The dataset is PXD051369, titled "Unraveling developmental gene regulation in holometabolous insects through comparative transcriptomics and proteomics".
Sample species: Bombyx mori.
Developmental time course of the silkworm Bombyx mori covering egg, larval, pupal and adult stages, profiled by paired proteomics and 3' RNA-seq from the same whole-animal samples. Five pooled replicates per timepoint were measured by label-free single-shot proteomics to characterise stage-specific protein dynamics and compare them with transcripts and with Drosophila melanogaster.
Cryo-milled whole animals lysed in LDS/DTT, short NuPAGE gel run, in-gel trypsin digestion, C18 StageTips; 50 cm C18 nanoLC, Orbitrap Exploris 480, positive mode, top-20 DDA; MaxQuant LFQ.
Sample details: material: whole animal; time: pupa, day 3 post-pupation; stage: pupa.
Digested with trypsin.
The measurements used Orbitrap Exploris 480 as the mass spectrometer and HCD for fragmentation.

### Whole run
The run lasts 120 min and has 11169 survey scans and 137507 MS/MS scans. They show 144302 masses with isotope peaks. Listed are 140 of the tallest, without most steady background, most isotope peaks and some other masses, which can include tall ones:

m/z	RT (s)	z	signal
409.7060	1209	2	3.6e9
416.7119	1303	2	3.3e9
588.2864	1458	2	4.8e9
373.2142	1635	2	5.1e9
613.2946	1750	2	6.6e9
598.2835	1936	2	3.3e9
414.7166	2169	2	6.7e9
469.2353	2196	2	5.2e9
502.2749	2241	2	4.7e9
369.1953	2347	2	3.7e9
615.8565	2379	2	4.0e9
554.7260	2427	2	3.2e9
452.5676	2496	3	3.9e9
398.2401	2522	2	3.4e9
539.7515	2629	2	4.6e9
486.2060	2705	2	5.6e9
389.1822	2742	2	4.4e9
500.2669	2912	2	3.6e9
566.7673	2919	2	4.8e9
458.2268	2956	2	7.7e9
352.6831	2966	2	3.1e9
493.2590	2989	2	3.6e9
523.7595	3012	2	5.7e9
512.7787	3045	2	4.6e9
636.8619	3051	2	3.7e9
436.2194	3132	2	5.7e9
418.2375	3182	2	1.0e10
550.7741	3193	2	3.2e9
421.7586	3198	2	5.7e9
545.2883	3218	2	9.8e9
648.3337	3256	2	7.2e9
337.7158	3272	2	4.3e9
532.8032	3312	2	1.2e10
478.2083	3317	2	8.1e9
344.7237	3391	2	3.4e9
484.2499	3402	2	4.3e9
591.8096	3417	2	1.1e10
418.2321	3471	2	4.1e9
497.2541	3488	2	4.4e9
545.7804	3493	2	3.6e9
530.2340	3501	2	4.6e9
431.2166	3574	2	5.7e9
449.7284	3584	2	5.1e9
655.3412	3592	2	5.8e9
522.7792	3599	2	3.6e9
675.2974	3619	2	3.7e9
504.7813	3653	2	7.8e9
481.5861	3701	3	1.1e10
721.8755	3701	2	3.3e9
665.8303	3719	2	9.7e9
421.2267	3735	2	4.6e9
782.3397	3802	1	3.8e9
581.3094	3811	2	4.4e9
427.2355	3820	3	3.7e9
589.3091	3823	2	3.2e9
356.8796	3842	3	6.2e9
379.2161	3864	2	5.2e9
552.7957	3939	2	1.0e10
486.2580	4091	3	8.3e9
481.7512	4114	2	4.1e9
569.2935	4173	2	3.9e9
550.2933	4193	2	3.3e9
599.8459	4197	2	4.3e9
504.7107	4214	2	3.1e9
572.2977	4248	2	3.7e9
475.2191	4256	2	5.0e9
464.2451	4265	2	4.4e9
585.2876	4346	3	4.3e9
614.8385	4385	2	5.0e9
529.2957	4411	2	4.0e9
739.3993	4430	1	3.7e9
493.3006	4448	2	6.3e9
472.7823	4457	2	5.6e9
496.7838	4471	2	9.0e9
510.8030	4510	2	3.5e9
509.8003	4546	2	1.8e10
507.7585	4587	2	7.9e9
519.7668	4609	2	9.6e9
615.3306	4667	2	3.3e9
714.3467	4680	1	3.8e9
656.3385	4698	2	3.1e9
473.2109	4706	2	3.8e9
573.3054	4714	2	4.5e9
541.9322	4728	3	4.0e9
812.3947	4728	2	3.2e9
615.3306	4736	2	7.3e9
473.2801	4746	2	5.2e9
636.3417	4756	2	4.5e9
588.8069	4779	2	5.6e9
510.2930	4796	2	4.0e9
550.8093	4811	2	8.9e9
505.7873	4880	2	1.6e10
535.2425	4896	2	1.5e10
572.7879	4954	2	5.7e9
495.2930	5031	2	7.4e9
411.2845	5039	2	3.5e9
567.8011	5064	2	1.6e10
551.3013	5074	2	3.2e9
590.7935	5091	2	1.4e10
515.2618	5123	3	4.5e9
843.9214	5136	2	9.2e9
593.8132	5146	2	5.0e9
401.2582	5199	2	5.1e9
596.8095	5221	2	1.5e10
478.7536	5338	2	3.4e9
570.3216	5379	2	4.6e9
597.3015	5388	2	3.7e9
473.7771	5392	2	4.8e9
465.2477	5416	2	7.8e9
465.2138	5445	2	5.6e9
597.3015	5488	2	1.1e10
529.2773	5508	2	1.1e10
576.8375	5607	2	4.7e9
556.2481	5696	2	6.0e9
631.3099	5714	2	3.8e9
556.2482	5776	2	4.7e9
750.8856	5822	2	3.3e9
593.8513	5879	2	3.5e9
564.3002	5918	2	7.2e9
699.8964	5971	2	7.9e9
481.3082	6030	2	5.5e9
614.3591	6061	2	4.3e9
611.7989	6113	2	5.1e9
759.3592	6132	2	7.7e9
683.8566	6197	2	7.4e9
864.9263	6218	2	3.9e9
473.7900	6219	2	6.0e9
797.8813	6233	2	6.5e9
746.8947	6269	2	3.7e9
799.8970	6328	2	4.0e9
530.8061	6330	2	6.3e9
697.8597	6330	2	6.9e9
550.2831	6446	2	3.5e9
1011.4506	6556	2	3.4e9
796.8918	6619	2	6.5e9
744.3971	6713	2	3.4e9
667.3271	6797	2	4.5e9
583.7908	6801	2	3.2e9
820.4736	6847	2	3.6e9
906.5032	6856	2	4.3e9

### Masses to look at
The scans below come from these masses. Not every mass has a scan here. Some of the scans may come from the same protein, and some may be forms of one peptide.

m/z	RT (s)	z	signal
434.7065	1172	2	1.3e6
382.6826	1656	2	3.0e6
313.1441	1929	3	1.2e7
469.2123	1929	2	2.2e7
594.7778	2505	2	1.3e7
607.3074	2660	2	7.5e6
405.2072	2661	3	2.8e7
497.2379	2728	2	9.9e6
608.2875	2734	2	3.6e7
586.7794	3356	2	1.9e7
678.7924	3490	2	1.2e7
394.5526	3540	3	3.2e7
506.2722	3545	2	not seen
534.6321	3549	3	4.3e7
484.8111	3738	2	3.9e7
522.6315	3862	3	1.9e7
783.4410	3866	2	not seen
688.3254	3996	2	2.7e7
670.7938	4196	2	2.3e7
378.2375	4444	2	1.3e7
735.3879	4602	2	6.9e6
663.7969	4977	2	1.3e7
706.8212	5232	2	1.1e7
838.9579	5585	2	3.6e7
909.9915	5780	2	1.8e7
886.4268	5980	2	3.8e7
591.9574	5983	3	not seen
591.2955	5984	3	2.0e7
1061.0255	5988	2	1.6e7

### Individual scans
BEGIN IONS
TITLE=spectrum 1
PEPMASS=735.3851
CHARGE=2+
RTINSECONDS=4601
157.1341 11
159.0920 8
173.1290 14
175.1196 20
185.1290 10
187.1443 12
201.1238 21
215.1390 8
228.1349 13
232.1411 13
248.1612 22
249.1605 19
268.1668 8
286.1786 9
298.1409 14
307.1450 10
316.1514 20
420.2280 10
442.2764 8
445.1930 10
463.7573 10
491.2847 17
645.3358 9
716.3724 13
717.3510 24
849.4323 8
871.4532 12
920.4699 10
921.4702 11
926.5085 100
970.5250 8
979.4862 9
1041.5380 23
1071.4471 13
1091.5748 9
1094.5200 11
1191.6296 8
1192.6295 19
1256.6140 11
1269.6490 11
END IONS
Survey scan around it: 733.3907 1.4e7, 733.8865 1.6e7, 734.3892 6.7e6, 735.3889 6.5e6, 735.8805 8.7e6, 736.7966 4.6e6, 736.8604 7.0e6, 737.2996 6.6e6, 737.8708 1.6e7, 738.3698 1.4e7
Candidates:
1. VTDLDPLANEVQR 99%
Matched peaks: 175.1196 [y1]; 645.3358 [y5]; 716.3724 [y6]; 926.5085 [y8]; 463.7573 [y8++]; 1041.5380 [y9]; 1269.6490 [y11]; 201.1238 [b2]; 316.1514 [b3]; 298.1409 [b3-H2O]; 921.4702 [b9-H2O]; 173.1290 [a2]; 157.1341 [internal LA-CO]; 185.1290 [internal LA]; 228.1349 [internal VQ]; 445.1930 [internal TDLD]

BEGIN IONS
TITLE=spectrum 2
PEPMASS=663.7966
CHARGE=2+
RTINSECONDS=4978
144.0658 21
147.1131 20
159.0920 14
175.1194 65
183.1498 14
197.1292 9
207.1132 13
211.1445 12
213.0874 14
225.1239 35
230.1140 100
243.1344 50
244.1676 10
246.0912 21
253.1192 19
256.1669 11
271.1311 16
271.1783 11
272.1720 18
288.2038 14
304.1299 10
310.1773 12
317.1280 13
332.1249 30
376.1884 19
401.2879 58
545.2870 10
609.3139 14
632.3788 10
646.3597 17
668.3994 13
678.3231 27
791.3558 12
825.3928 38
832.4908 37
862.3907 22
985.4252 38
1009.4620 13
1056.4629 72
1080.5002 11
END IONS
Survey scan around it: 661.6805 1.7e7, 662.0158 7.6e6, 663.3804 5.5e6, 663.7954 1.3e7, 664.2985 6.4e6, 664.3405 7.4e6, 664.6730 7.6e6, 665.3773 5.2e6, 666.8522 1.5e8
Candidates:
1. MNAFAMDC[+57.0215]IPR as its M+1 isotope 99%
Matched peaks: 175.1194 [y1]; 272.1720 [y2]; 545.2870 [y4]; 791.3558 [y6]; 862.3907 [y7]; 1009.4620 [y8]; 1080.5002 [y9]; 246.0912 [b2]; 317.1280 [b3]

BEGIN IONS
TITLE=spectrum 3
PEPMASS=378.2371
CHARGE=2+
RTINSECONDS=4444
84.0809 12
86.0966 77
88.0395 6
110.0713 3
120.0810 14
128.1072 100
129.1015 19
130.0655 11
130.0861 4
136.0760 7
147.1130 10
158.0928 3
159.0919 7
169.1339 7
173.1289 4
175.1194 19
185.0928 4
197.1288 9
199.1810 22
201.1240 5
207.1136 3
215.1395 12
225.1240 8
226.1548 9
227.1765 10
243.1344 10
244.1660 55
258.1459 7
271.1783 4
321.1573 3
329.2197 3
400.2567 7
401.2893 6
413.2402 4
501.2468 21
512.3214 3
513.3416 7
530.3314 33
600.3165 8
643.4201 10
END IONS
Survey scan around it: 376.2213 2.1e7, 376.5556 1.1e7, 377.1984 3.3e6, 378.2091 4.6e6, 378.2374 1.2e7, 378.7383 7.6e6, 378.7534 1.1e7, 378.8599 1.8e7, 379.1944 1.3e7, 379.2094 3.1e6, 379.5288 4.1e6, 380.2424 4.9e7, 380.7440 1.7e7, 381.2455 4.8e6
Candidates:
1. [+42.0106]-LSIGVPK 90%
Matched peaks: 147.1130 [y1]; 244.1660 [y2]; 400.2567 [y4]; 513.3416 [y5]; 243.1344 [b2]; 413.2402 [b4]; 129.1015 [y1-H2O]; 130.0861 [y1-NH3]; 226.1548 [y2-H2O]; 225.1240 [b2-H2O]; 128.1072 [a1]; 215.1395 [a2]; 169.1339 [internal VP-CO]; 173.1289 [internal SI-CO]; 197.1288 [internal VP]; 201.1240 [internal SI]; 258.1459 [internal SIG]; 84.0809 [immonium K-NH3]; 86.0966 [immonium L/I]

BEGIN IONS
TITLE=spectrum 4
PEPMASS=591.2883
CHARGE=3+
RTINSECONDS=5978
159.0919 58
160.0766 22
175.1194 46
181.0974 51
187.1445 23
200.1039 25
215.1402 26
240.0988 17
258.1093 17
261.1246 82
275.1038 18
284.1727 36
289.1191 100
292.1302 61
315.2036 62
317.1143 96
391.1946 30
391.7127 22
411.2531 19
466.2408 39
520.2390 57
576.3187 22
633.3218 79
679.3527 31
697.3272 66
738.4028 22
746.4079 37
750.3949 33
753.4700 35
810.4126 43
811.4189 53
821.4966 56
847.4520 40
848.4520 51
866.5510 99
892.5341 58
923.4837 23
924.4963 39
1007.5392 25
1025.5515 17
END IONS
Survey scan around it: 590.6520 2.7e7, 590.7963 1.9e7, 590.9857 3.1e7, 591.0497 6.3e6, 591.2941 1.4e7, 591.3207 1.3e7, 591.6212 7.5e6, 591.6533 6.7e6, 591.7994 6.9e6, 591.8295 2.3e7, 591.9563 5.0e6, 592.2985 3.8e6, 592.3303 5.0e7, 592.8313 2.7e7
Candidates:
1. AQAFDALSSMANVAGYR 90%
Matched peaks: 175.1194 [y1]; 466.2408 [y4]; 679.3527 [y6]; 750.3949 [y7]; 200.1039 [b2]
Likely also present: GPVRDGDILTLLESER (3+), giving 391.1946 [y3]; 520.2390 [y4]; 633.3218 [y5]; 697.3272 [b7]; 746.4079 [y6]; 810.4126 [b8]; 847.4520 [y7]

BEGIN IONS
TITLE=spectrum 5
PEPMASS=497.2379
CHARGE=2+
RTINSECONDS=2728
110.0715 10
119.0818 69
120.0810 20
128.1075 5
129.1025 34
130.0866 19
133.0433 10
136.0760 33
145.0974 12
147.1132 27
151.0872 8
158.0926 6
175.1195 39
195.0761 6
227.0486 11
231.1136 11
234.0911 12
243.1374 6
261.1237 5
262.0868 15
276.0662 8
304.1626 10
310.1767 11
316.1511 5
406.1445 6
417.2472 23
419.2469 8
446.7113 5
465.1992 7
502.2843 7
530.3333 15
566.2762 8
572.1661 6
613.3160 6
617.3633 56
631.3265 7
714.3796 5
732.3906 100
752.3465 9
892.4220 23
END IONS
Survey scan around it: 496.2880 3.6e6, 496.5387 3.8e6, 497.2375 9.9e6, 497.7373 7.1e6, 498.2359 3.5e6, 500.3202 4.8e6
Candidates:
1. TC[+57.0215]DSLLER 99%
Matched peaks: 175.1195 [y1]; 304.1626 [y2]; 417.2472 [y3]; 530.3333 [y4]; 617.3633 [y5]; 732.3906 [y6]; 892.4220 [y7]; 446.7113 [y7++]; 262.0868 [b2]; 158.0926 [y1-NH3]; 714.3796 [y6-H2O]; 234.0911 [a2]; 276.0662 [internal C[+57.0215]D]; 316.1511 [internal DSL]; 133.0433 [immonium C(cam)]

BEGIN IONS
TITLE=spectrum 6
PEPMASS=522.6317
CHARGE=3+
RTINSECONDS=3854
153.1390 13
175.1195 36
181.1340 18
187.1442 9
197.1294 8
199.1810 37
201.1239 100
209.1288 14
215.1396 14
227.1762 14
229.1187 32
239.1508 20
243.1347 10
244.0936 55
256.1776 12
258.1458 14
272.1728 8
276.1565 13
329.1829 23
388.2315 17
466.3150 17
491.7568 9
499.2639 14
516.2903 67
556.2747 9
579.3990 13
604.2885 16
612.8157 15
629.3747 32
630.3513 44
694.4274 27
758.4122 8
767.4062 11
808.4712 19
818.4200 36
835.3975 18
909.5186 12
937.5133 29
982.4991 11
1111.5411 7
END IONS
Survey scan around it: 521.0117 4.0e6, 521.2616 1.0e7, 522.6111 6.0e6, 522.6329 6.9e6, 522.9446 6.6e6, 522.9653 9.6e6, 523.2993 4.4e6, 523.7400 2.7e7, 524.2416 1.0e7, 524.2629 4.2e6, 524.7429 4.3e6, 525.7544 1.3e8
Candidates:
1. VRPLLDNEIQNVR 99%
Matched peaks: 175.1195 [y1]; 388.2315 [y3]; 516.2903 [y4]; 629.3747 [y5]; 758.4122 [y6]; 256.1776 [b2]; 466.3150 [b4]; 579.3990 [b5]; 694.4274 [b6]; 808.4712 [b7]; 937.5133 [b8]; 499.2639 [y4-NH3]; 239.1508 [b2-NH3]; 909.5186 [a8]
Likely also present: DLILESQHPSGLEK (3+), giving 229.1187 [b2]; 276.1565 [y2]; 630.3513 [y6]; 767.4062 [y7]; 982.4991 [y9]; 1111.5411 [y10]

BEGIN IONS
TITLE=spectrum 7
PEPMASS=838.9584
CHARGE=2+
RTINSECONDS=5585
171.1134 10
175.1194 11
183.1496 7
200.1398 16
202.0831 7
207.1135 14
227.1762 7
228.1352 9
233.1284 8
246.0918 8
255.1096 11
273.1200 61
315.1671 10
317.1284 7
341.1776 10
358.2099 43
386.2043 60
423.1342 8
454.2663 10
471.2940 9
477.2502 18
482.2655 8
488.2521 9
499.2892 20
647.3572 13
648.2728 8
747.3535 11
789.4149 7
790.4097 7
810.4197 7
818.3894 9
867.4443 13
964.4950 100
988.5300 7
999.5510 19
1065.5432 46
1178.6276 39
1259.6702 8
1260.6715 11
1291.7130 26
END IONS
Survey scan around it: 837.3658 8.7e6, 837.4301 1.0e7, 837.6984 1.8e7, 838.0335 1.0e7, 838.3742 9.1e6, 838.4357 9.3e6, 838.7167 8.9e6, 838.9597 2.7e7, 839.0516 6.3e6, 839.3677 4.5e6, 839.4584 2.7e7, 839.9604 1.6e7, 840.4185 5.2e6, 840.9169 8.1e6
Candidates:
1. ASNIIITPGYGLC[+57.0215]VAK 99%
Matched peaks: 477.2502 [y4]; 647.3572 [y6]; 810.4197 [y7]; 867.4443 [y8]; 964.4950 [y9]; 1065.5432 [y10]; 1178.6276 [y11]; 1291.7130 [y12]; 273.1200 [b3]; 386.2043 [b4]; 499.2892 [b5]; 200.1398 [y2-H2O]; 255.1096 [b3-H2O]; 482.2655 [b5-NH3]; 358.2099 [a4]; 471.2940 [a5]; 171.1134 [internal GL]; 202.0831 [internal SN]; 227.1762 [internal II]; 228.1352 [internal NI]; 315.1671 [internal SNI]; 488.2521 [internal PGYGL]

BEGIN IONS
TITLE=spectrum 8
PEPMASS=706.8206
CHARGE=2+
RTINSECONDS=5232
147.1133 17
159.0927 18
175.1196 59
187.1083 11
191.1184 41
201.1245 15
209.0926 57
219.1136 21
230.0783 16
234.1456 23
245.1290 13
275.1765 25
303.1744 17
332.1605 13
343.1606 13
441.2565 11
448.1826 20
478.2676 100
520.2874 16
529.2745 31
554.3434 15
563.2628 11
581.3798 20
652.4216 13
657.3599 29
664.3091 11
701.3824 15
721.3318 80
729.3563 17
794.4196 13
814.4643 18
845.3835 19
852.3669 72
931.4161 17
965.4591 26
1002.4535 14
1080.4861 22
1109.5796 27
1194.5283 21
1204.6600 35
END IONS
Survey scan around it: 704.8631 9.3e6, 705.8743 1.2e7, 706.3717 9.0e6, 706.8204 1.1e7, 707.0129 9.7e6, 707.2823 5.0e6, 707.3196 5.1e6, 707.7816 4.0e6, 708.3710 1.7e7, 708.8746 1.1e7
Candidates:
1. AFNDLMGTIC[+57.0215]DR 99%
Matched peaks: 175.1196 [y1]; 563.2628 [y4]; 664.3091 [y5]; 721.3318 [y6]; 852.3669 [y7]; 965.4591 [y8]; 1080.4861 [y9]; 1194.5283 [y10]; 219.1136 [b2]; 448.1826 [b4]; 191.1184 [a2]; 343.1606 [internal NDL]
Likely also present: MPIVIPSNYTASDAEPEQR (3+), giving 441.2565 [b4]; 529.2745 [y4]; 729.3563 [y6]; 931.4161 [y8]; 1002.4535 [y9]

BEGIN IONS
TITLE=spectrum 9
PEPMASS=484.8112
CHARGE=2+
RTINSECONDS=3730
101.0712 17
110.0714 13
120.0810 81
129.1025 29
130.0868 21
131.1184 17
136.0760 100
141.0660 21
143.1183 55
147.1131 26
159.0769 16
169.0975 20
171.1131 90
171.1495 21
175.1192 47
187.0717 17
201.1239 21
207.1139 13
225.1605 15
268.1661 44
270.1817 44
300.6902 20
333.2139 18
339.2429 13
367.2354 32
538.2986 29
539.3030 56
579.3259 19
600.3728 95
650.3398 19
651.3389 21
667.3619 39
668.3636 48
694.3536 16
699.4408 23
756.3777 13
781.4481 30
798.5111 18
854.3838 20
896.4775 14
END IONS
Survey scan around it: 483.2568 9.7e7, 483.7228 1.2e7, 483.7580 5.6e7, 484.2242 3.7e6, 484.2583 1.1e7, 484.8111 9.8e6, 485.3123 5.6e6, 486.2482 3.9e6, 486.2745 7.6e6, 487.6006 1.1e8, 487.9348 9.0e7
Candidates:
1. VAVVPAVVSK 99%
Matched peaks: 147.1131 [y1]; 333.2139 [y3]; 600.3728 [y6]; 300.6902 [y6++]; 699.4408 [y7]; 798.5111 [y8]; 171.1131 [b2]; 270.1817 [b3]; 129.1025 [y1-H2O]; 130.0868 [y1-NH3]; 143.1183 [a2]; 268.1661 [internal VPA]; 367.2354 [internal AVVP]

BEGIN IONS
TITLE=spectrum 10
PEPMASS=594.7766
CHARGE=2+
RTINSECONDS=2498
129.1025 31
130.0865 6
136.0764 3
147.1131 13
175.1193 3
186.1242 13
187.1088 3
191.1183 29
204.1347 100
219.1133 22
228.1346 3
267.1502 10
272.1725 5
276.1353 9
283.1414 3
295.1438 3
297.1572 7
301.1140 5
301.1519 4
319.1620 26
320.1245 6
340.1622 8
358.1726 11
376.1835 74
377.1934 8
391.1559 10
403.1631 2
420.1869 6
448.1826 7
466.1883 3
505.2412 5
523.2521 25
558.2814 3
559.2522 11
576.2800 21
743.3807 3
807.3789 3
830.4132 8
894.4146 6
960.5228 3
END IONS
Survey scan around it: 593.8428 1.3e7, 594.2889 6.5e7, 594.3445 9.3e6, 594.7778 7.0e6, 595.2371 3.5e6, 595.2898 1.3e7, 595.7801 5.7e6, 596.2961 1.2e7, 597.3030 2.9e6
Candidates:
1. FFSGQM[+15.9949]TAAGR 90%
Matched peaks: 175.1193 [y1]; 807.3789 [y8]; 894.4146 [y9]; 295.1438 [b2]; 743.3807 [y8-CH4SO]; 830.4132 [y9-CH4SO]; 267.1502 [a2]

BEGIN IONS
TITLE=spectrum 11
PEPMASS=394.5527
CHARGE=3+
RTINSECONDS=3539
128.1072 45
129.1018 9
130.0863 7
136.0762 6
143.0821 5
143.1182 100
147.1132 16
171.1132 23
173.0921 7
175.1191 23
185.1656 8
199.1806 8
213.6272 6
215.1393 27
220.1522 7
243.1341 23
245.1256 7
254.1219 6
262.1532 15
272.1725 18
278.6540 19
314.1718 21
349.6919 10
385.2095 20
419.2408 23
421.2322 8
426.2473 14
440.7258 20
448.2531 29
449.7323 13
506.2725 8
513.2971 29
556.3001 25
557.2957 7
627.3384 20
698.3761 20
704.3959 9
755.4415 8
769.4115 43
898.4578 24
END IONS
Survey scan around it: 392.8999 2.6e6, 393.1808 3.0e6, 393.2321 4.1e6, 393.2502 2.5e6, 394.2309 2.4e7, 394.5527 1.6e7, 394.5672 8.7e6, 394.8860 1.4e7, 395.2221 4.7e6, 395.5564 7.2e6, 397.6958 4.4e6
Candidates:
1. AVIEAAAHFPR 99%
Matched peaks: 175.1191 [y1]; 272.1725 [y2]; 419.2408 [y3]; 556.3001 [y4]; 278.6540 [y4++]; 627.3384 [y5]; 314.1718 [y5++]; 698.3761 [y6]; 349.6919 [y6++]; 769.4115 [y7]; 385.2095 [y7++]; 898.4578 [y8]; 449.7323 [y8++]; 506.2725 [y9++]; 171.1132 [b2]; 440.7258 [y8-H2O++]; 143.1182 [a2]; 143.0821 [internal AA]; 215.1393 [internal IE-CO]; 243.1341 [internal IE]

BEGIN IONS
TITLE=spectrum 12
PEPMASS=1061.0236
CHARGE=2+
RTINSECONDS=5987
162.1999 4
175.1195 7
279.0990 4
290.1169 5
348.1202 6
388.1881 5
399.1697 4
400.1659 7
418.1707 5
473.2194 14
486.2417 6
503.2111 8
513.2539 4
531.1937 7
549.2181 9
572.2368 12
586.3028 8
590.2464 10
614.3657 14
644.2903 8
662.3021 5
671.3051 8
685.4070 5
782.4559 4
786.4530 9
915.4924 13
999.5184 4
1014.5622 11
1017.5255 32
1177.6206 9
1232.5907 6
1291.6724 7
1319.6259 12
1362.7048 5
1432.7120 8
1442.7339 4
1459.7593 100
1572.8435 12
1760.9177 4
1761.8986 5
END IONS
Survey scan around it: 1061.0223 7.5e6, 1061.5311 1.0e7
Candidates:
1. TGMAGMLPANYVETAPASALR 99%
Matched peaks: 175.1195 [y1]; 614.3657 [y6]; 685.4070 [y7]; 786.4530 [y8]; 915.4924 [y9]; 1014.5622 [y10]; 1177.6206 [y11]; 1291.6724 [y12]; 1362.7048 [y13]; 1459.7593 [y14]; 1572.8435 [y15]; 1760.9177 [y17]; 290.1169 [b3]; 549.2181 [b6]; 662.3021 [b7]; 1442.7339 [y14-NH3]; 400.1659 [b5-H2O]; 644.2903 [b7-H2O]

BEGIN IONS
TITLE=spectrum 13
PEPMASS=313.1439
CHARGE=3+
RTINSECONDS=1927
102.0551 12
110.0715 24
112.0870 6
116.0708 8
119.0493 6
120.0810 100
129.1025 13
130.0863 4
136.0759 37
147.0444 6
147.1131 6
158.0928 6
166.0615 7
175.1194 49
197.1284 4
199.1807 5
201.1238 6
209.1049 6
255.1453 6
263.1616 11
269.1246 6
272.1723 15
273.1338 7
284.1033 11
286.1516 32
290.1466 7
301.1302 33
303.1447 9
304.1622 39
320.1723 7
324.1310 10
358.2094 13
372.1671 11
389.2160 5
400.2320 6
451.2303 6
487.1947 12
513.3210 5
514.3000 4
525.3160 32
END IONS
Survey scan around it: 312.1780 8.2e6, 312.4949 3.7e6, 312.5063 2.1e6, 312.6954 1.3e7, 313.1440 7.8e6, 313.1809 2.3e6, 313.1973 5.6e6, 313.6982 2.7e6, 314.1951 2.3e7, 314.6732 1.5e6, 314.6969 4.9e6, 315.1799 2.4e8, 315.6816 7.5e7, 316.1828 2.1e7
Candidates:
1. YHADFER 99%
Matched peaks: 175.1194 [y1]; 304.1622 [y2]; 451.2303 [y3]; 301.1302 [b2]; 372.1671 [b3]; 487.1947 [b4]; 158.0928 [y1-NH3]; 286.1516 [y2-H2O]; 273.1338 [a2]; 209.1049 [internal HA]; 324.1310 [internal HAD]; 102.0551 [immonium E]; 110.0715 [immonium H]; 112.0870 [immonium R-NH3]; 120.0810 [immonium F]; 136.0759 [immonium Y]

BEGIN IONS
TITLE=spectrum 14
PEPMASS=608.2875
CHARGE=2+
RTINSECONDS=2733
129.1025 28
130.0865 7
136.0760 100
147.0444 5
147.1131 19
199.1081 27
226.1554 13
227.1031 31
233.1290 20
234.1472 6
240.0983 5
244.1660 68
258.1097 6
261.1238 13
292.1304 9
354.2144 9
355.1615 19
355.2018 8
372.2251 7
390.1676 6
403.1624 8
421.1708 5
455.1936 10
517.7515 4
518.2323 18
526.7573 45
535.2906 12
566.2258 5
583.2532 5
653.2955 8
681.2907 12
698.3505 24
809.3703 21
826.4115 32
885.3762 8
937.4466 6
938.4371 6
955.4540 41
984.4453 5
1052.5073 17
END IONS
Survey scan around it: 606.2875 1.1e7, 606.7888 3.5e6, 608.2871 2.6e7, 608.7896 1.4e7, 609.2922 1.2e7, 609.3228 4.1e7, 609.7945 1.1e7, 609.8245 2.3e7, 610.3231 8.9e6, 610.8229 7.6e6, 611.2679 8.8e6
Candidates:
1. YPEQYYQPK 99%
Matched peaks: 147.1131 [y1]; 244.1660 [y2]; 372.2251 [y3]; 535.2906 [y4]; 698.3505 [y5]; 826.4115 [y6]; 955.4540 [y7]; 1052.5073 [y8]; 526.7573 [y8++]; 261.1238 [b2]; 390.1676 [b3]; 681.2907 [b5]; 129.1025 [y1-H2O]; 130.0865 [y1-NH3]; 226.1554 [y2-H2O]; 354.2144 [y3-H2O]; 355.2018 [y3-NH3]; 937.4466 [y7-H2O]; 517.7515 [y8-H2O++]; 233.1290 [a2]; 653.2955 [a5]; 199.1081 [internal PE-CO]; 227.1031 [internal PE]; 240.0983 [internal EQ-H2O]; 258.1097 [internal EQ]; 292.1304 [internal QY]; 355.1615 [internal PEQ]; 403.1624 [internal EQY-H2O]; 421.1708 [internal EQY]; 455.1936 [internal QYY]; 583.2532 [internal QYYQ]; 136.0760 [immonium Y]

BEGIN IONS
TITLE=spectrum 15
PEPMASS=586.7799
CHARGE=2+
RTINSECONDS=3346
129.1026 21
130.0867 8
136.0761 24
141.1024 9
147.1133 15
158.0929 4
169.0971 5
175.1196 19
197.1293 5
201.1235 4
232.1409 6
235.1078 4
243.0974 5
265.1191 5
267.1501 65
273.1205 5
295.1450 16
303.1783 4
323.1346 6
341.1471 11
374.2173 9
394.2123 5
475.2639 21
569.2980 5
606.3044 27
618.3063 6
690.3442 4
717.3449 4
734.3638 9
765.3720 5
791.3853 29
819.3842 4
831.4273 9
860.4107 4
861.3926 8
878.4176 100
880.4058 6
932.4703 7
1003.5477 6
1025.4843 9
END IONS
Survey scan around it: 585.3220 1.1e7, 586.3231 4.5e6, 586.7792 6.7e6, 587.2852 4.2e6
Relative to scan 10, the neutral mass is about 15.99 Da lighter. The peaks in common include scan 10's b2 and y1. Moved by the same mass: that scan's y8 to 791.3853, y9 to 878.4176.
Candidates:
1. FFSGQMTAAGR 99%
Matched peaks: 175.1196 [y1]; 232.1409 [y2]; 303.1783 [y3]; 374.2173 [y4]; 475.2639 [y5]; 606.3044 [y6]; 734.3638 [y7]; 791.3853 [y8]; 878.4176 [y9]; 1025.4843 [y10]; 295.1450 [b2]; 158.0929 [y1-NH3]; 860.4107 [y9-H2O]; 861.3926 [y9-NH3]; 267.1501 [a2]; 235.1078 [internal FS]; 273.1205 [internal SGQ]

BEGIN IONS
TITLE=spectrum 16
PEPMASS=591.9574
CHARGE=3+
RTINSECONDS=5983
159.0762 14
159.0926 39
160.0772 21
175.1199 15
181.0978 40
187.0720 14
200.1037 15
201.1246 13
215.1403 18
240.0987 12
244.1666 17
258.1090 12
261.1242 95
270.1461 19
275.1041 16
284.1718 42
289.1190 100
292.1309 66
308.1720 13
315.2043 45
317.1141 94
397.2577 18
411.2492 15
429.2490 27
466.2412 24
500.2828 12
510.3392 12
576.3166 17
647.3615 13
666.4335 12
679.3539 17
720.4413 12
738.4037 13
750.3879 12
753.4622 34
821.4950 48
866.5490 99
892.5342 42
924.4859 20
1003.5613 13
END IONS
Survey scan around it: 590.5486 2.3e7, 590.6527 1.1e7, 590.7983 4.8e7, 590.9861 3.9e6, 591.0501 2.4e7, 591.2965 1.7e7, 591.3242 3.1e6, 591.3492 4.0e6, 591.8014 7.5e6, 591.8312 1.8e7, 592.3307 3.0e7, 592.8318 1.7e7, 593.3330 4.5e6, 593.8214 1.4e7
Candidates:
1. AQAFDALSSMANVAGYR as its M+2 isotope 80%
Matched peaks: 175.1199 [y1]; 466.2412 [y4]; 679.3539 [y6]; 750.3879 [y7]; 200.1037 [b2]

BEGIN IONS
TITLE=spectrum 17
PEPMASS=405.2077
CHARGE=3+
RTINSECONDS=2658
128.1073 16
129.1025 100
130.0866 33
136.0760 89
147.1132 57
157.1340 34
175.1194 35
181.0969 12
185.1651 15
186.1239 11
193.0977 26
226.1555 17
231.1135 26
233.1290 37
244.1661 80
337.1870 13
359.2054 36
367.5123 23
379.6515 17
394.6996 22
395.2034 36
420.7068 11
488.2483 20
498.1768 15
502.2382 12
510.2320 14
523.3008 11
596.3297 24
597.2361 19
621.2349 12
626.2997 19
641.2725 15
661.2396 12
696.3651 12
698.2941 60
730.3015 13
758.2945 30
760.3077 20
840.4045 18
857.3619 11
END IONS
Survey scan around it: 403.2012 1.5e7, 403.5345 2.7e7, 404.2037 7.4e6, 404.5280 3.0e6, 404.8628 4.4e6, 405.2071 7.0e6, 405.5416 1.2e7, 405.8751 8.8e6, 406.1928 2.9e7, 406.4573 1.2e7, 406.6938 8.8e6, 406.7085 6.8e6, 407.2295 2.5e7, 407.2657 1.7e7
Candidates:
1. LPYC[+57.0215]EAHVPK 90%
Matched peaks: 147.1132 [y1]; 244.1661 [y2]; 840.4045 [y7]; 420.7068 [y7++]; 502.2382 [y8++]; 367.5123 [y9+++]; 129.1025 [y1-H2O]; 130.0866 [y1-NH3]; 226.1555 [y2-H2O]; 498.1768 [internal C[+57.0215]EAH]; 621.2349 [internal PYC[+57.0215]EA]; 758.2945 [internal PYC[+57.0215]EAH]; 136.0760 [immonium Y]

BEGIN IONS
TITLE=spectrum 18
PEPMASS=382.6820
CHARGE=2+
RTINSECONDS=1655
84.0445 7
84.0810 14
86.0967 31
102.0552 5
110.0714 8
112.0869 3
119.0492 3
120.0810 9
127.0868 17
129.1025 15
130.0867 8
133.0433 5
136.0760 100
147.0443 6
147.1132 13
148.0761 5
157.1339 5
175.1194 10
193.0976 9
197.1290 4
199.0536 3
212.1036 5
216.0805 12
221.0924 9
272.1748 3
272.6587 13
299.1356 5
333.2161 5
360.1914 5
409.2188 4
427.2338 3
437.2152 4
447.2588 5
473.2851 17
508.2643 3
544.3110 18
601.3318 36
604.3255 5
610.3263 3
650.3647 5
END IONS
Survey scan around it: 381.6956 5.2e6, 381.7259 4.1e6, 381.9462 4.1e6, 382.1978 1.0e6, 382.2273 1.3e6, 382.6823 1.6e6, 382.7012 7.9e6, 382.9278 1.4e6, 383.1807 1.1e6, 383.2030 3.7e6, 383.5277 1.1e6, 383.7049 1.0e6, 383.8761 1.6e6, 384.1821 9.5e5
Candidates:
1. C[+57.0215]MGAAVR 65%
Matched peaks: 175.1194 [y1]; 473.2851 [y5]; 604.3255 [y6]; 133.0433 [a1]; 112.0869 [immonium R-NH3]
Likely also present: YGPNSVK (2+), giving 147.1132 [y1]; 221.0924 [b2]; 333.2161 [y3]; 447.2588 [y4]; 544.3110 [y5]; 601.3318 [y6]

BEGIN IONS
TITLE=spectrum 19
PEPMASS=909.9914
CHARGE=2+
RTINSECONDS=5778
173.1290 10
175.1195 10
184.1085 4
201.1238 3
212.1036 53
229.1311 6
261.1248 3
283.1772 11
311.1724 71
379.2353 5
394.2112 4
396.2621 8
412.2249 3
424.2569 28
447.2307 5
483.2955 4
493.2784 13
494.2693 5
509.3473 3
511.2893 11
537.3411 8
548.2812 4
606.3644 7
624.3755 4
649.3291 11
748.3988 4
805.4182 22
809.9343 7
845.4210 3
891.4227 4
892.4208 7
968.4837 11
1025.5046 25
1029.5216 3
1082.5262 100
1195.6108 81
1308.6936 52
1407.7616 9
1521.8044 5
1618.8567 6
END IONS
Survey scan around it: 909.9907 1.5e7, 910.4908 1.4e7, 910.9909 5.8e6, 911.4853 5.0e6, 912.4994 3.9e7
Candidates:
1. SLPNVILGGYGVTTGGSAR 99%
Matched peaks: 175.1195 [y1]; 447.2307 [y5]; 548.2812 [y6]; 649.3291 [y7]; 748.3988 [y8]; 805.4182 [y9]; 968.4837 [y10]; 1025.5046 [y11]; 1082.5262 [y12]; 1195.6108 [y13]; 1308.6936 [y14]; 1407.7616 [y15]; 1521.8044 [y16]; 1618.8567 [y17]; 809.9343 [y17++]; 201.1238 [b2]; 412.2249 [b4]; 511.2893 [b5]; 624.3755 [b6]; 229.1311 [y2-NH3]; 394.2112 [b4-H2O]; 493.2784 [b5-H2O]; 606.3644 [b6-H2O]; 173.1290 [a2]; 483.2955 [a5]; 184.1085 [internal PN-CO]; 212.1036 [internal PN]; 311.1724 [internal PNV]; 424.2569 [internal LPNV]; 537.3411 [internal PNVIL]

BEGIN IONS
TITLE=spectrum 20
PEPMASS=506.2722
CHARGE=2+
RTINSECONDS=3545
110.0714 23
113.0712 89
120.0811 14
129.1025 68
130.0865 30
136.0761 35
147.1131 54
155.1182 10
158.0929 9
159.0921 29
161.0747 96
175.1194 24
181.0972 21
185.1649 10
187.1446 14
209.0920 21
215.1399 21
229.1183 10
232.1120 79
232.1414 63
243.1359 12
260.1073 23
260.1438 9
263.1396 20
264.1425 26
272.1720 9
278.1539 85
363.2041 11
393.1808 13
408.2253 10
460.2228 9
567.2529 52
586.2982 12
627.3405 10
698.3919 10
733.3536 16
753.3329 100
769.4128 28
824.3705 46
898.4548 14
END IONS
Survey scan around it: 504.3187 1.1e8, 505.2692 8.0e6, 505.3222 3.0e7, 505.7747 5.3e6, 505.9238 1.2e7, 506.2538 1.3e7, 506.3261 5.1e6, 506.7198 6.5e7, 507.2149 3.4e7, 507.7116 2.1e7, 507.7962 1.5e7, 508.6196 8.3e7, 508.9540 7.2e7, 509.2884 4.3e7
Compared with scan 11, the neutral mass is about 170.11 Da lighter. Recurring here: scan 11's y1, y2, y5, y7 and y8.
Candidates:
1. IEAAAHFPR 75%
Matched peaks: 175.1194 [y1]; 272.1720 [y2]; 627.3405 [y5]; 769.4128 [y7]; 898.4548 [y8]; 243.1359 [b2]; 158.0929 [y1-NH3]; 215.1399 [a2]; 110.0714 [immonium H]; 120.0811 [immonium F]

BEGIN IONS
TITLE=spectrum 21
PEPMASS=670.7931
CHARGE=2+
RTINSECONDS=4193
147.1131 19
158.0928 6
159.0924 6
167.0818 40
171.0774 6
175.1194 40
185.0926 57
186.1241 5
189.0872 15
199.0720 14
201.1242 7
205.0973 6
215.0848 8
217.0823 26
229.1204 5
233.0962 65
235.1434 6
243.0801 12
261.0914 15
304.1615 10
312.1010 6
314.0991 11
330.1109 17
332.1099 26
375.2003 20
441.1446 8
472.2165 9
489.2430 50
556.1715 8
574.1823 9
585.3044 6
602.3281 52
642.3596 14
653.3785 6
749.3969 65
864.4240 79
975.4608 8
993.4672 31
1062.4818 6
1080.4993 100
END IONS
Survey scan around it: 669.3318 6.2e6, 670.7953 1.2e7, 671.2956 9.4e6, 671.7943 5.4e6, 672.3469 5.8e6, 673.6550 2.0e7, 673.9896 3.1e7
Candidates:
1. EMSEDFLNAER 99%
Matched peaks: 175.1194 [y1]; 304.1615 [y2]; 375.2003 [y3]; 489.2430 [y4]; 602.3281 [y5]; 749.3969 [y6]; 864.4240 [y7]; 993.4672 [y8]; 1080.4993 [y9]; 261.0914 [b2]; 158.0928 [y1-NH3]; 472.2165 [y4-NH3]; 585.3044 [y5-NH3]; 975.4608 [y8-H2O]; 1062.4818 [y9-H2O]; 243.0801 [b2-H2O]; 330.1109 [b3-H2O]; 574.1823 [b5-H2O]; 233.0962 [a2]; 189.0872 [internal SE-CO]; 199.0720 [internal SE-H2O]; 217.0823 [internal SE]; 314.0991 [internal SED-H2O]; 332.1099 [internal SED]

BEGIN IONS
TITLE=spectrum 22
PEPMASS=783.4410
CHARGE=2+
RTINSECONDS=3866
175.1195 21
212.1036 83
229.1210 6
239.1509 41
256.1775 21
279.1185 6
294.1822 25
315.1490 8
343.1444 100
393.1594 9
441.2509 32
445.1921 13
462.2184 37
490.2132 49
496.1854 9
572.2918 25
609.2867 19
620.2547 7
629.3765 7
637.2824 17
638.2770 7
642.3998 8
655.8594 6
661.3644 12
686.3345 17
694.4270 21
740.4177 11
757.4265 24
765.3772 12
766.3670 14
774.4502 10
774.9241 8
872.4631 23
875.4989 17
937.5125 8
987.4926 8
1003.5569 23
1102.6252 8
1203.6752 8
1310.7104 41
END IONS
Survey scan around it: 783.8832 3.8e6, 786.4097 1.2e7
Same neutral mass as scan 6, at another charge and at about the same time. Shared peaks include that scan's b2, b6, b8, y1 and y5.
Candidates:
1. VRPLLDNEIQNVR 90%
Matched peaks: 175.1195 [y1]; 629.3765 [y5]; 872.4631 [y7]; 987.4926 [y8]; 1310.7104 [y11]; 655.8594 [y11++]; 256.1775 [b2]; 694.4270 [b6]; 937.5125 [b8]; 239.1509 [b2-NH3]; 774.9241 [precursor-NH3++]

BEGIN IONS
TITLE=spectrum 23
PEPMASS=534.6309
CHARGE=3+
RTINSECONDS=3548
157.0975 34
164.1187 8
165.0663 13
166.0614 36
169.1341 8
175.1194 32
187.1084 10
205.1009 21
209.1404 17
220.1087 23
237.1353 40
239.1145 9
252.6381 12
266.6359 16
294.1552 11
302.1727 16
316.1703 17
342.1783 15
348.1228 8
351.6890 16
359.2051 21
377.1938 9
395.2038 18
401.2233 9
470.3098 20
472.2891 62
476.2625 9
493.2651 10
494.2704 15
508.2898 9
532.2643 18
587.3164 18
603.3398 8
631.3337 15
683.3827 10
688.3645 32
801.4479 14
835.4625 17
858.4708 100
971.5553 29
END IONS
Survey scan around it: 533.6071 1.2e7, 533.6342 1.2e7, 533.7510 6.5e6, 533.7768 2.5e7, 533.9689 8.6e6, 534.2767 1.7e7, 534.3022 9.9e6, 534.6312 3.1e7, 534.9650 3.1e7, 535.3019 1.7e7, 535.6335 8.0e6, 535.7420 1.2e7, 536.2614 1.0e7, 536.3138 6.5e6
Candidates:
1. VHGVTHIGLTDLPSR 99%
Matched peaks: 175.1194 [y1]; 359.2051 [y3]; 472.2891 [y4]; 587.3164 [y5]; 688.3645 [y6]; 858.4708 [y8]; 971.5553 [y9]; 683.3827 [y13++]; 237.1353 [b2]; 294.1552 [b3]; 494.2704 [b5]; 631.3337 [b6]; 316.1703 [b6++]; 401.2233 [b8++]; 508.2898 [b10++]; 342.1783 [y3-NH3]; 476.2625 [b5-H2O]; 209.1404 [a2]; 603.3398 [a6]; 801.4479 [precursor++]; 157.0975 [internal GV]; 239.1145 [internal TH]; 395.2038 [internal HGVT]

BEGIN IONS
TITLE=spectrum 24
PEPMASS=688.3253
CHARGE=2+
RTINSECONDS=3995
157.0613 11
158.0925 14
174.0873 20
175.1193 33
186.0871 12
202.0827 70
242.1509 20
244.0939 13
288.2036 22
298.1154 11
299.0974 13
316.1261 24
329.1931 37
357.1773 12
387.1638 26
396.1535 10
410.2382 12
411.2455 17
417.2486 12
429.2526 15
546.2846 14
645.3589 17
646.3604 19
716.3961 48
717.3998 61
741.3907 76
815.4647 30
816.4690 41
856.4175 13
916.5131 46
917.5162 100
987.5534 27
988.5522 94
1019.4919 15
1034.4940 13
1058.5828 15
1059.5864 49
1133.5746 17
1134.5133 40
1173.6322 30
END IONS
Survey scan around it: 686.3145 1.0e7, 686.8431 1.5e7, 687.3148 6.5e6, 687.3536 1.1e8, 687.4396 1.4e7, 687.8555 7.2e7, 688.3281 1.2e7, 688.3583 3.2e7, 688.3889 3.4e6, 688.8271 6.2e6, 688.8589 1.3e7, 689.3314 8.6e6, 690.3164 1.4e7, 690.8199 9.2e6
Candidates:
1. IQDYDPLSDGPR 90%
Matched peaks: 175.1193 [y1]; 329.1931 [y3]; 741.3907 [y7]; 856.4175 [y8]; 1134.5133 [y10]; 242.1509 [b2]; 357.1773 [b3]; 158.0925 [y1-NH3]
Likely also present: NSNAATVAVEELR (2+), giving 202.0827 [b2]; 288.2036 [y2]; 316.1261 [b3]; 387.1638 [b4]; 417.2486 [y3]; 645.3589 [y5]; 716.3961 [y6]; 815.4647 [y7]; 916.5131 [y8]; 987.5534 [y9]; 1058.5828 [y10]

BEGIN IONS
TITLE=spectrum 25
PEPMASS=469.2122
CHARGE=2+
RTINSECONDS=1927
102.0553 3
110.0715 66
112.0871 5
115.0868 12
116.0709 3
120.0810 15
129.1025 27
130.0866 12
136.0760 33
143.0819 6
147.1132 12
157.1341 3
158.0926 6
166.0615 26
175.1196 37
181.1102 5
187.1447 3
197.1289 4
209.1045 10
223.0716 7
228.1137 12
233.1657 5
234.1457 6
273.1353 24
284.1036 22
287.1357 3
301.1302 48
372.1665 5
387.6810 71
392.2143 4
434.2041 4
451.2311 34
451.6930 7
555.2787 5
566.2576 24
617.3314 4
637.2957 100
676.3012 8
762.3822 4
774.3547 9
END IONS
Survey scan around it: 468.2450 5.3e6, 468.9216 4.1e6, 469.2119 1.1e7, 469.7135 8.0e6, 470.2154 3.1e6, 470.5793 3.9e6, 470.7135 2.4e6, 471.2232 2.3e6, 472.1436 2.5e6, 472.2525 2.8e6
The same neutral mass as scan 13, at another charge and at about the same time. Recurring here: scan 13's b2, b3, y1 and y3.
Candidates:
1. YHADFER 99%
Matched peaks: 175.1196 [y1]; 451.2311 [y3]; 566.2576 [y4]; 637.2957 [y5]; 774.3547 [y6]; 387.6810 [y6++]; 301.1302 [b2]; 372.1665 [b3]; 158.0926 [y1-NH3]; 287.1357 [y2-NH3]; 434.2041 [y3-NH3]; 273.1353 [a2]; 181.1102 [internal HA-CO]; 209.1045 [internal HA]; 102.0553 [immonium E]; 110.0715 [immonium H]; 112.0871 [immonium R-NH3]; 120.0810 [immonium F]; 136.0760 [immonium Y]

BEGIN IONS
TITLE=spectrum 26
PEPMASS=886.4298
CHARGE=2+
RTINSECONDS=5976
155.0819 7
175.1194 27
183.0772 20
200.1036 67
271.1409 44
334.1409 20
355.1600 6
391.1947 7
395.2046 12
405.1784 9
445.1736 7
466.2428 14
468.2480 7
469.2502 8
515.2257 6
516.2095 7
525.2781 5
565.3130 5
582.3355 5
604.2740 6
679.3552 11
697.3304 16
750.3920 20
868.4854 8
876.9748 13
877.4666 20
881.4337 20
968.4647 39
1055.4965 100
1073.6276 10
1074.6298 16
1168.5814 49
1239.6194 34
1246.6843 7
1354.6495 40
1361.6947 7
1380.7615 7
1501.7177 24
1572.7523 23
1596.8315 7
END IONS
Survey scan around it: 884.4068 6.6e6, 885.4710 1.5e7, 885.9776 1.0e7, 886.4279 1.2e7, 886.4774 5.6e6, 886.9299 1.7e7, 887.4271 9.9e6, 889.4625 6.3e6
The same neutral mass as scan 4, in a different charge state and at about the same time. The peaks in common include that scan's b2, y1, y4, y6 and y7.
Candidates:
1. AQAFDALSSMANVAGYR 99%
Matched peaks: 175.1194 [y1]; 395.2046 [y3]; 466.2428 [y4]; 565.3130 [y5]; 679.3552 [y6]; 750.3920 [y7]; 881.4337 [y8]; 968.4647 [y9]; 1055.4965 [y10]; 1168.5814 [y11]; 1239.6194 [y12]; 1354.6495 [y13]; 1501.7177 [y14]; 1572.7523 [y15]; 200.1036 [b2]; 271.1409 [b3]; 604.2740 [b6]; 183.0772 [b2-NH3]; 515.2257 [b5-H2O]; 516.2095 [b5-NH3]; 334.1409 [internal AFD]; 405.1784 [internal AFDA]
Likely also present: GPVRDGDILTLLESER (2+), giving 155.0819 [b2]; 391.1947 [y3]; 525.2781 [b5]; 697.3304 [b7]; 1073.6276 [y9]

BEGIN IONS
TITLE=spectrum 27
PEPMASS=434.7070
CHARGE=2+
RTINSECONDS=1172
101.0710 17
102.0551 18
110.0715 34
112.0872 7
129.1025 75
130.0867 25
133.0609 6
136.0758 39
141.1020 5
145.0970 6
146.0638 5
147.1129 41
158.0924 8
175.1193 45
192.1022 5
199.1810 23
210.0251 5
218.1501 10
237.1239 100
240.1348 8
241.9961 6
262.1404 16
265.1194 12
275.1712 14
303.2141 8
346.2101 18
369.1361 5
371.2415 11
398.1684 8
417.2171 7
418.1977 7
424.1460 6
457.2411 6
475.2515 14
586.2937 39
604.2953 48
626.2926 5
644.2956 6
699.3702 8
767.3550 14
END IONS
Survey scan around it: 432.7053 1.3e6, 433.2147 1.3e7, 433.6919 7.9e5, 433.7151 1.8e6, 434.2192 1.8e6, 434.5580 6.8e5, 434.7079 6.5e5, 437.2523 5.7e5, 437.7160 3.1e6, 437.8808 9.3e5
Candidates:
1. TYEEAGAK 99%
Matched peaks: 147.1129 [y1]; 218.1501 [y2]; 275.1712 [y3]; 346.2101 [y4]; 475.2515 [y5]; 604.2953 [y6]; 767.3550 [y7]; 265.1194 [b2]; 129.1025 [y1-H2O]; 130.0867 [y1-NH3]; 457.2411 [y5-H2O]; 237.1239 [a2]; 102.0551 [immonium E]; 136.0758 [immonium Y]

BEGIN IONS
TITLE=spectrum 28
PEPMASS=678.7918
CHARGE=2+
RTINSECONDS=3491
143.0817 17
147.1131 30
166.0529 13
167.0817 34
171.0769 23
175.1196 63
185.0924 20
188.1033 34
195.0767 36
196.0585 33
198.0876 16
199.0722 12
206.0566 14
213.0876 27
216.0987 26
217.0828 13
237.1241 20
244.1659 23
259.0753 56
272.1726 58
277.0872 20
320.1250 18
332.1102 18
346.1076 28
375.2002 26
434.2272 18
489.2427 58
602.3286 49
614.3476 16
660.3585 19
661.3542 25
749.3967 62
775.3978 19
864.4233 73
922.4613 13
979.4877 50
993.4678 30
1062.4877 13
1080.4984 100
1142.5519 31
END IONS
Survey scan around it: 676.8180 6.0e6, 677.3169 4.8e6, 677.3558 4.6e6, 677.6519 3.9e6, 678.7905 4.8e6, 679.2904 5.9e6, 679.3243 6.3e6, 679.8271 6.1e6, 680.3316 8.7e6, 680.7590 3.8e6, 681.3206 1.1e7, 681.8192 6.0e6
Compared with scan 21, the neutral mass is about 16.00 Da heavier. Shared peaks include that scan's y1, y3, y4, y5, y6, y7, y8 and y9. Shifted by that mass: scan 21's b2 to 277.0872.
Candidates:
1. EM[+15.9949]SEDFLNAER 99%
Matched peaks: 175.1196 [y1]; 375.2002 [y3]; 489.2427 [y4]; 602.3286 [y5]; 749.3967 [y6]; 864.4233 [y7]; 993.4678 [y8]; 1080.4984 [y9]; 277.0872 [b2]; 1062.4877 [y9-H2O]; 213.0876 [b2-CH4SO]; 259.0753 [b2-H2O]; 346.1076 [b3-H2O]; 199.0722 [internal SE-H2O]; 217.0828 [internal SE]; 332.1102 [internal SED]
Likely also present: NTYGFNNIEASK (2+), giving 147.1131 [y1]; 216.0987 [b2]; 434.2272 [y4]; 661.3542 [y6]; 775.3978 [y7]; 922.4613 [y8]; 979.4877 [y9]; 1142.5519 [y10]

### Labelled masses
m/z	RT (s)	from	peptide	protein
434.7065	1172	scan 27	TYEEAGAK	NAD(P) transhydrogenase, mitochondrial (A0A8R2R2K8)
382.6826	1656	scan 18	C[+57.0215]MGAAVR (uncertain)	NAD(P) transhydrogenase, mitochondrial (A0A8R2R2K8), if the peptide is right
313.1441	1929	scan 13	YHADFER	Lasp (G8GE18)
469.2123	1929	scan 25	YHADFER	Lasp (G8GE18)
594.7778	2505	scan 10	FFSGQM[+15.9949]TAAGR	NAD(P) transhydrogenase, mitochondrial (A0A8R2R2K8)
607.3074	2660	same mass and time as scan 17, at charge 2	LPYC[+57.0215]EAHVPK	Lasp (G8GE18)
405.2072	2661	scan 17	LPYC[+57.0215]EAHVPK	Lasp (G8GE18)
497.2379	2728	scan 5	TC[+57.0215]DSLLER	NAD(P) transhydrogenase, mitochondrial (A0A8R2R2K8)
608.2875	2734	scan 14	YPEQYYQPK	Lasp (G8GE18)
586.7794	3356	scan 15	FFSGQMTAAGR	NAD(P) transhydrogenase, mitochondrial (A0A8R2R2K8)
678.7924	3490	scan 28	EM[+15.9949]SEDFLNAER	NAD(P) transhydrogenase, mitochondrial (A0A8R2R2K8)
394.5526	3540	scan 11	AVIEAAAHFPR	NAD(P) transhydrogenase, mitochondrial (A0A8R2R2K8)
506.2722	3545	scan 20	IEAAAHFPR (uncertain)	NAD(P) transhydrogenase, mitochondrial (A0A8R2R2K8), if the peptide is right
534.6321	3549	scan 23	VHGVTHIGLTDLPSR	NAD(P) transhydrogenase, mitochondrial (A0A8R2R2K8)
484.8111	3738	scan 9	VAVVPAVVSK	NAD(P) transhydrogenase, mitochondrial (A0A8R2R2K8)
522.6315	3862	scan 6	VRPLLDNEIQNVR	NAD(P) transhydrogenase, mitochondrial (A0A8R2R2K8) (or a close relative)
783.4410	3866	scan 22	VRPLLDNEIQNVR	NAD(P) transhydrogenase, mitochondrial (A0A8R2R2K8) (or a close relative)
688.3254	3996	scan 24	IQDYDPLSDGPR	Lasp (G8GE18)
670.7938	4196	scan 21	EMSEDFLNAER	NAD(P) transhydrogenase, mitochondrial (A0A8R2R2K8)
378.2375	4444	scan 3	[+42.0106]-LSIGVPK	NAD(P) transhydrogenase, mitochondrial (A0A8R2R2K8)
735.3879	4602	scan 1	VTDLDPLANEVQR	Lasp (G8GE18)
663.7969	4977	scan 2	MNAFAMDC[+57.0215]IPR as its M+1 isotope	NAD(P) transhydrogenase, mitochondrial (A0A8R2R2K8)
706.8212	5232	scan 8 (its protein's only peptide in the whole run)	AFNDLMGTIC[+57.0215]DR	Uncharacterized protein (A0A8R2AN74) (rests on one peptide)
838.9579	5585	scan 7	ASNIIITPGYGLC[+57.0215]VAK	NAD(P) transhydrogenase, mitochondrial (A0A8R2R2K8)
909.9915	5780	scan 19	SLPNVILGGYGVTTGGSAR	NAD(P) transhydrogenase, mitochondrial (A0A8R2R2K8)
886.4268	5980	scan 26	AQAFDALSSMANVAGYR	NAD(P) transhydrogenase, mitochondrial (A0A8R2R2K8)
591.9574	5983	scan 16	AQAFDALSSMANVAGYR as its M+2 isotope (uncertain)	NAD(P) transhydrogenase, mitochondrial (A0A8R2R2K8), if the peptide is right
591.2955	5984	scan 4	AQAFDALSSMANVAGYR	NAD(P) transhydrogenase, mitochondrial (A0A8R2R2K8)
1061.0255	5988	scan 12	TGMAGMLPANYVETAPASALR	Lasp (G8GE18)

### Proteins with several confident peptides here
- Scans 1, 12, 13, 14, 17, 24 and 25: 6 peptides of Lasp (G8GE18). These scans cover residues 50-59, 86-92, 278-286, 319-330, 370-382 and 432-452 of its 455 residues.
- Scans 2, 3, 4, 5, 6, 7, 9, 10, 11, 15, 19, 21, 22, 23, 26, 27 and 28: 13 peptides of NAD(P) transhydrogenase, mitochondrial (A0A8R2R2K8). These scans cover residues 41-47, 56-65, 89-96, 112-124, 150-160, 164-202, 269-279, 343-357, 847-865, 886-901 and 1034-1041 of its 1047 residues. 1 of the peptides could also come from a close relative. Scans 16, 18 and 20 may belong here too.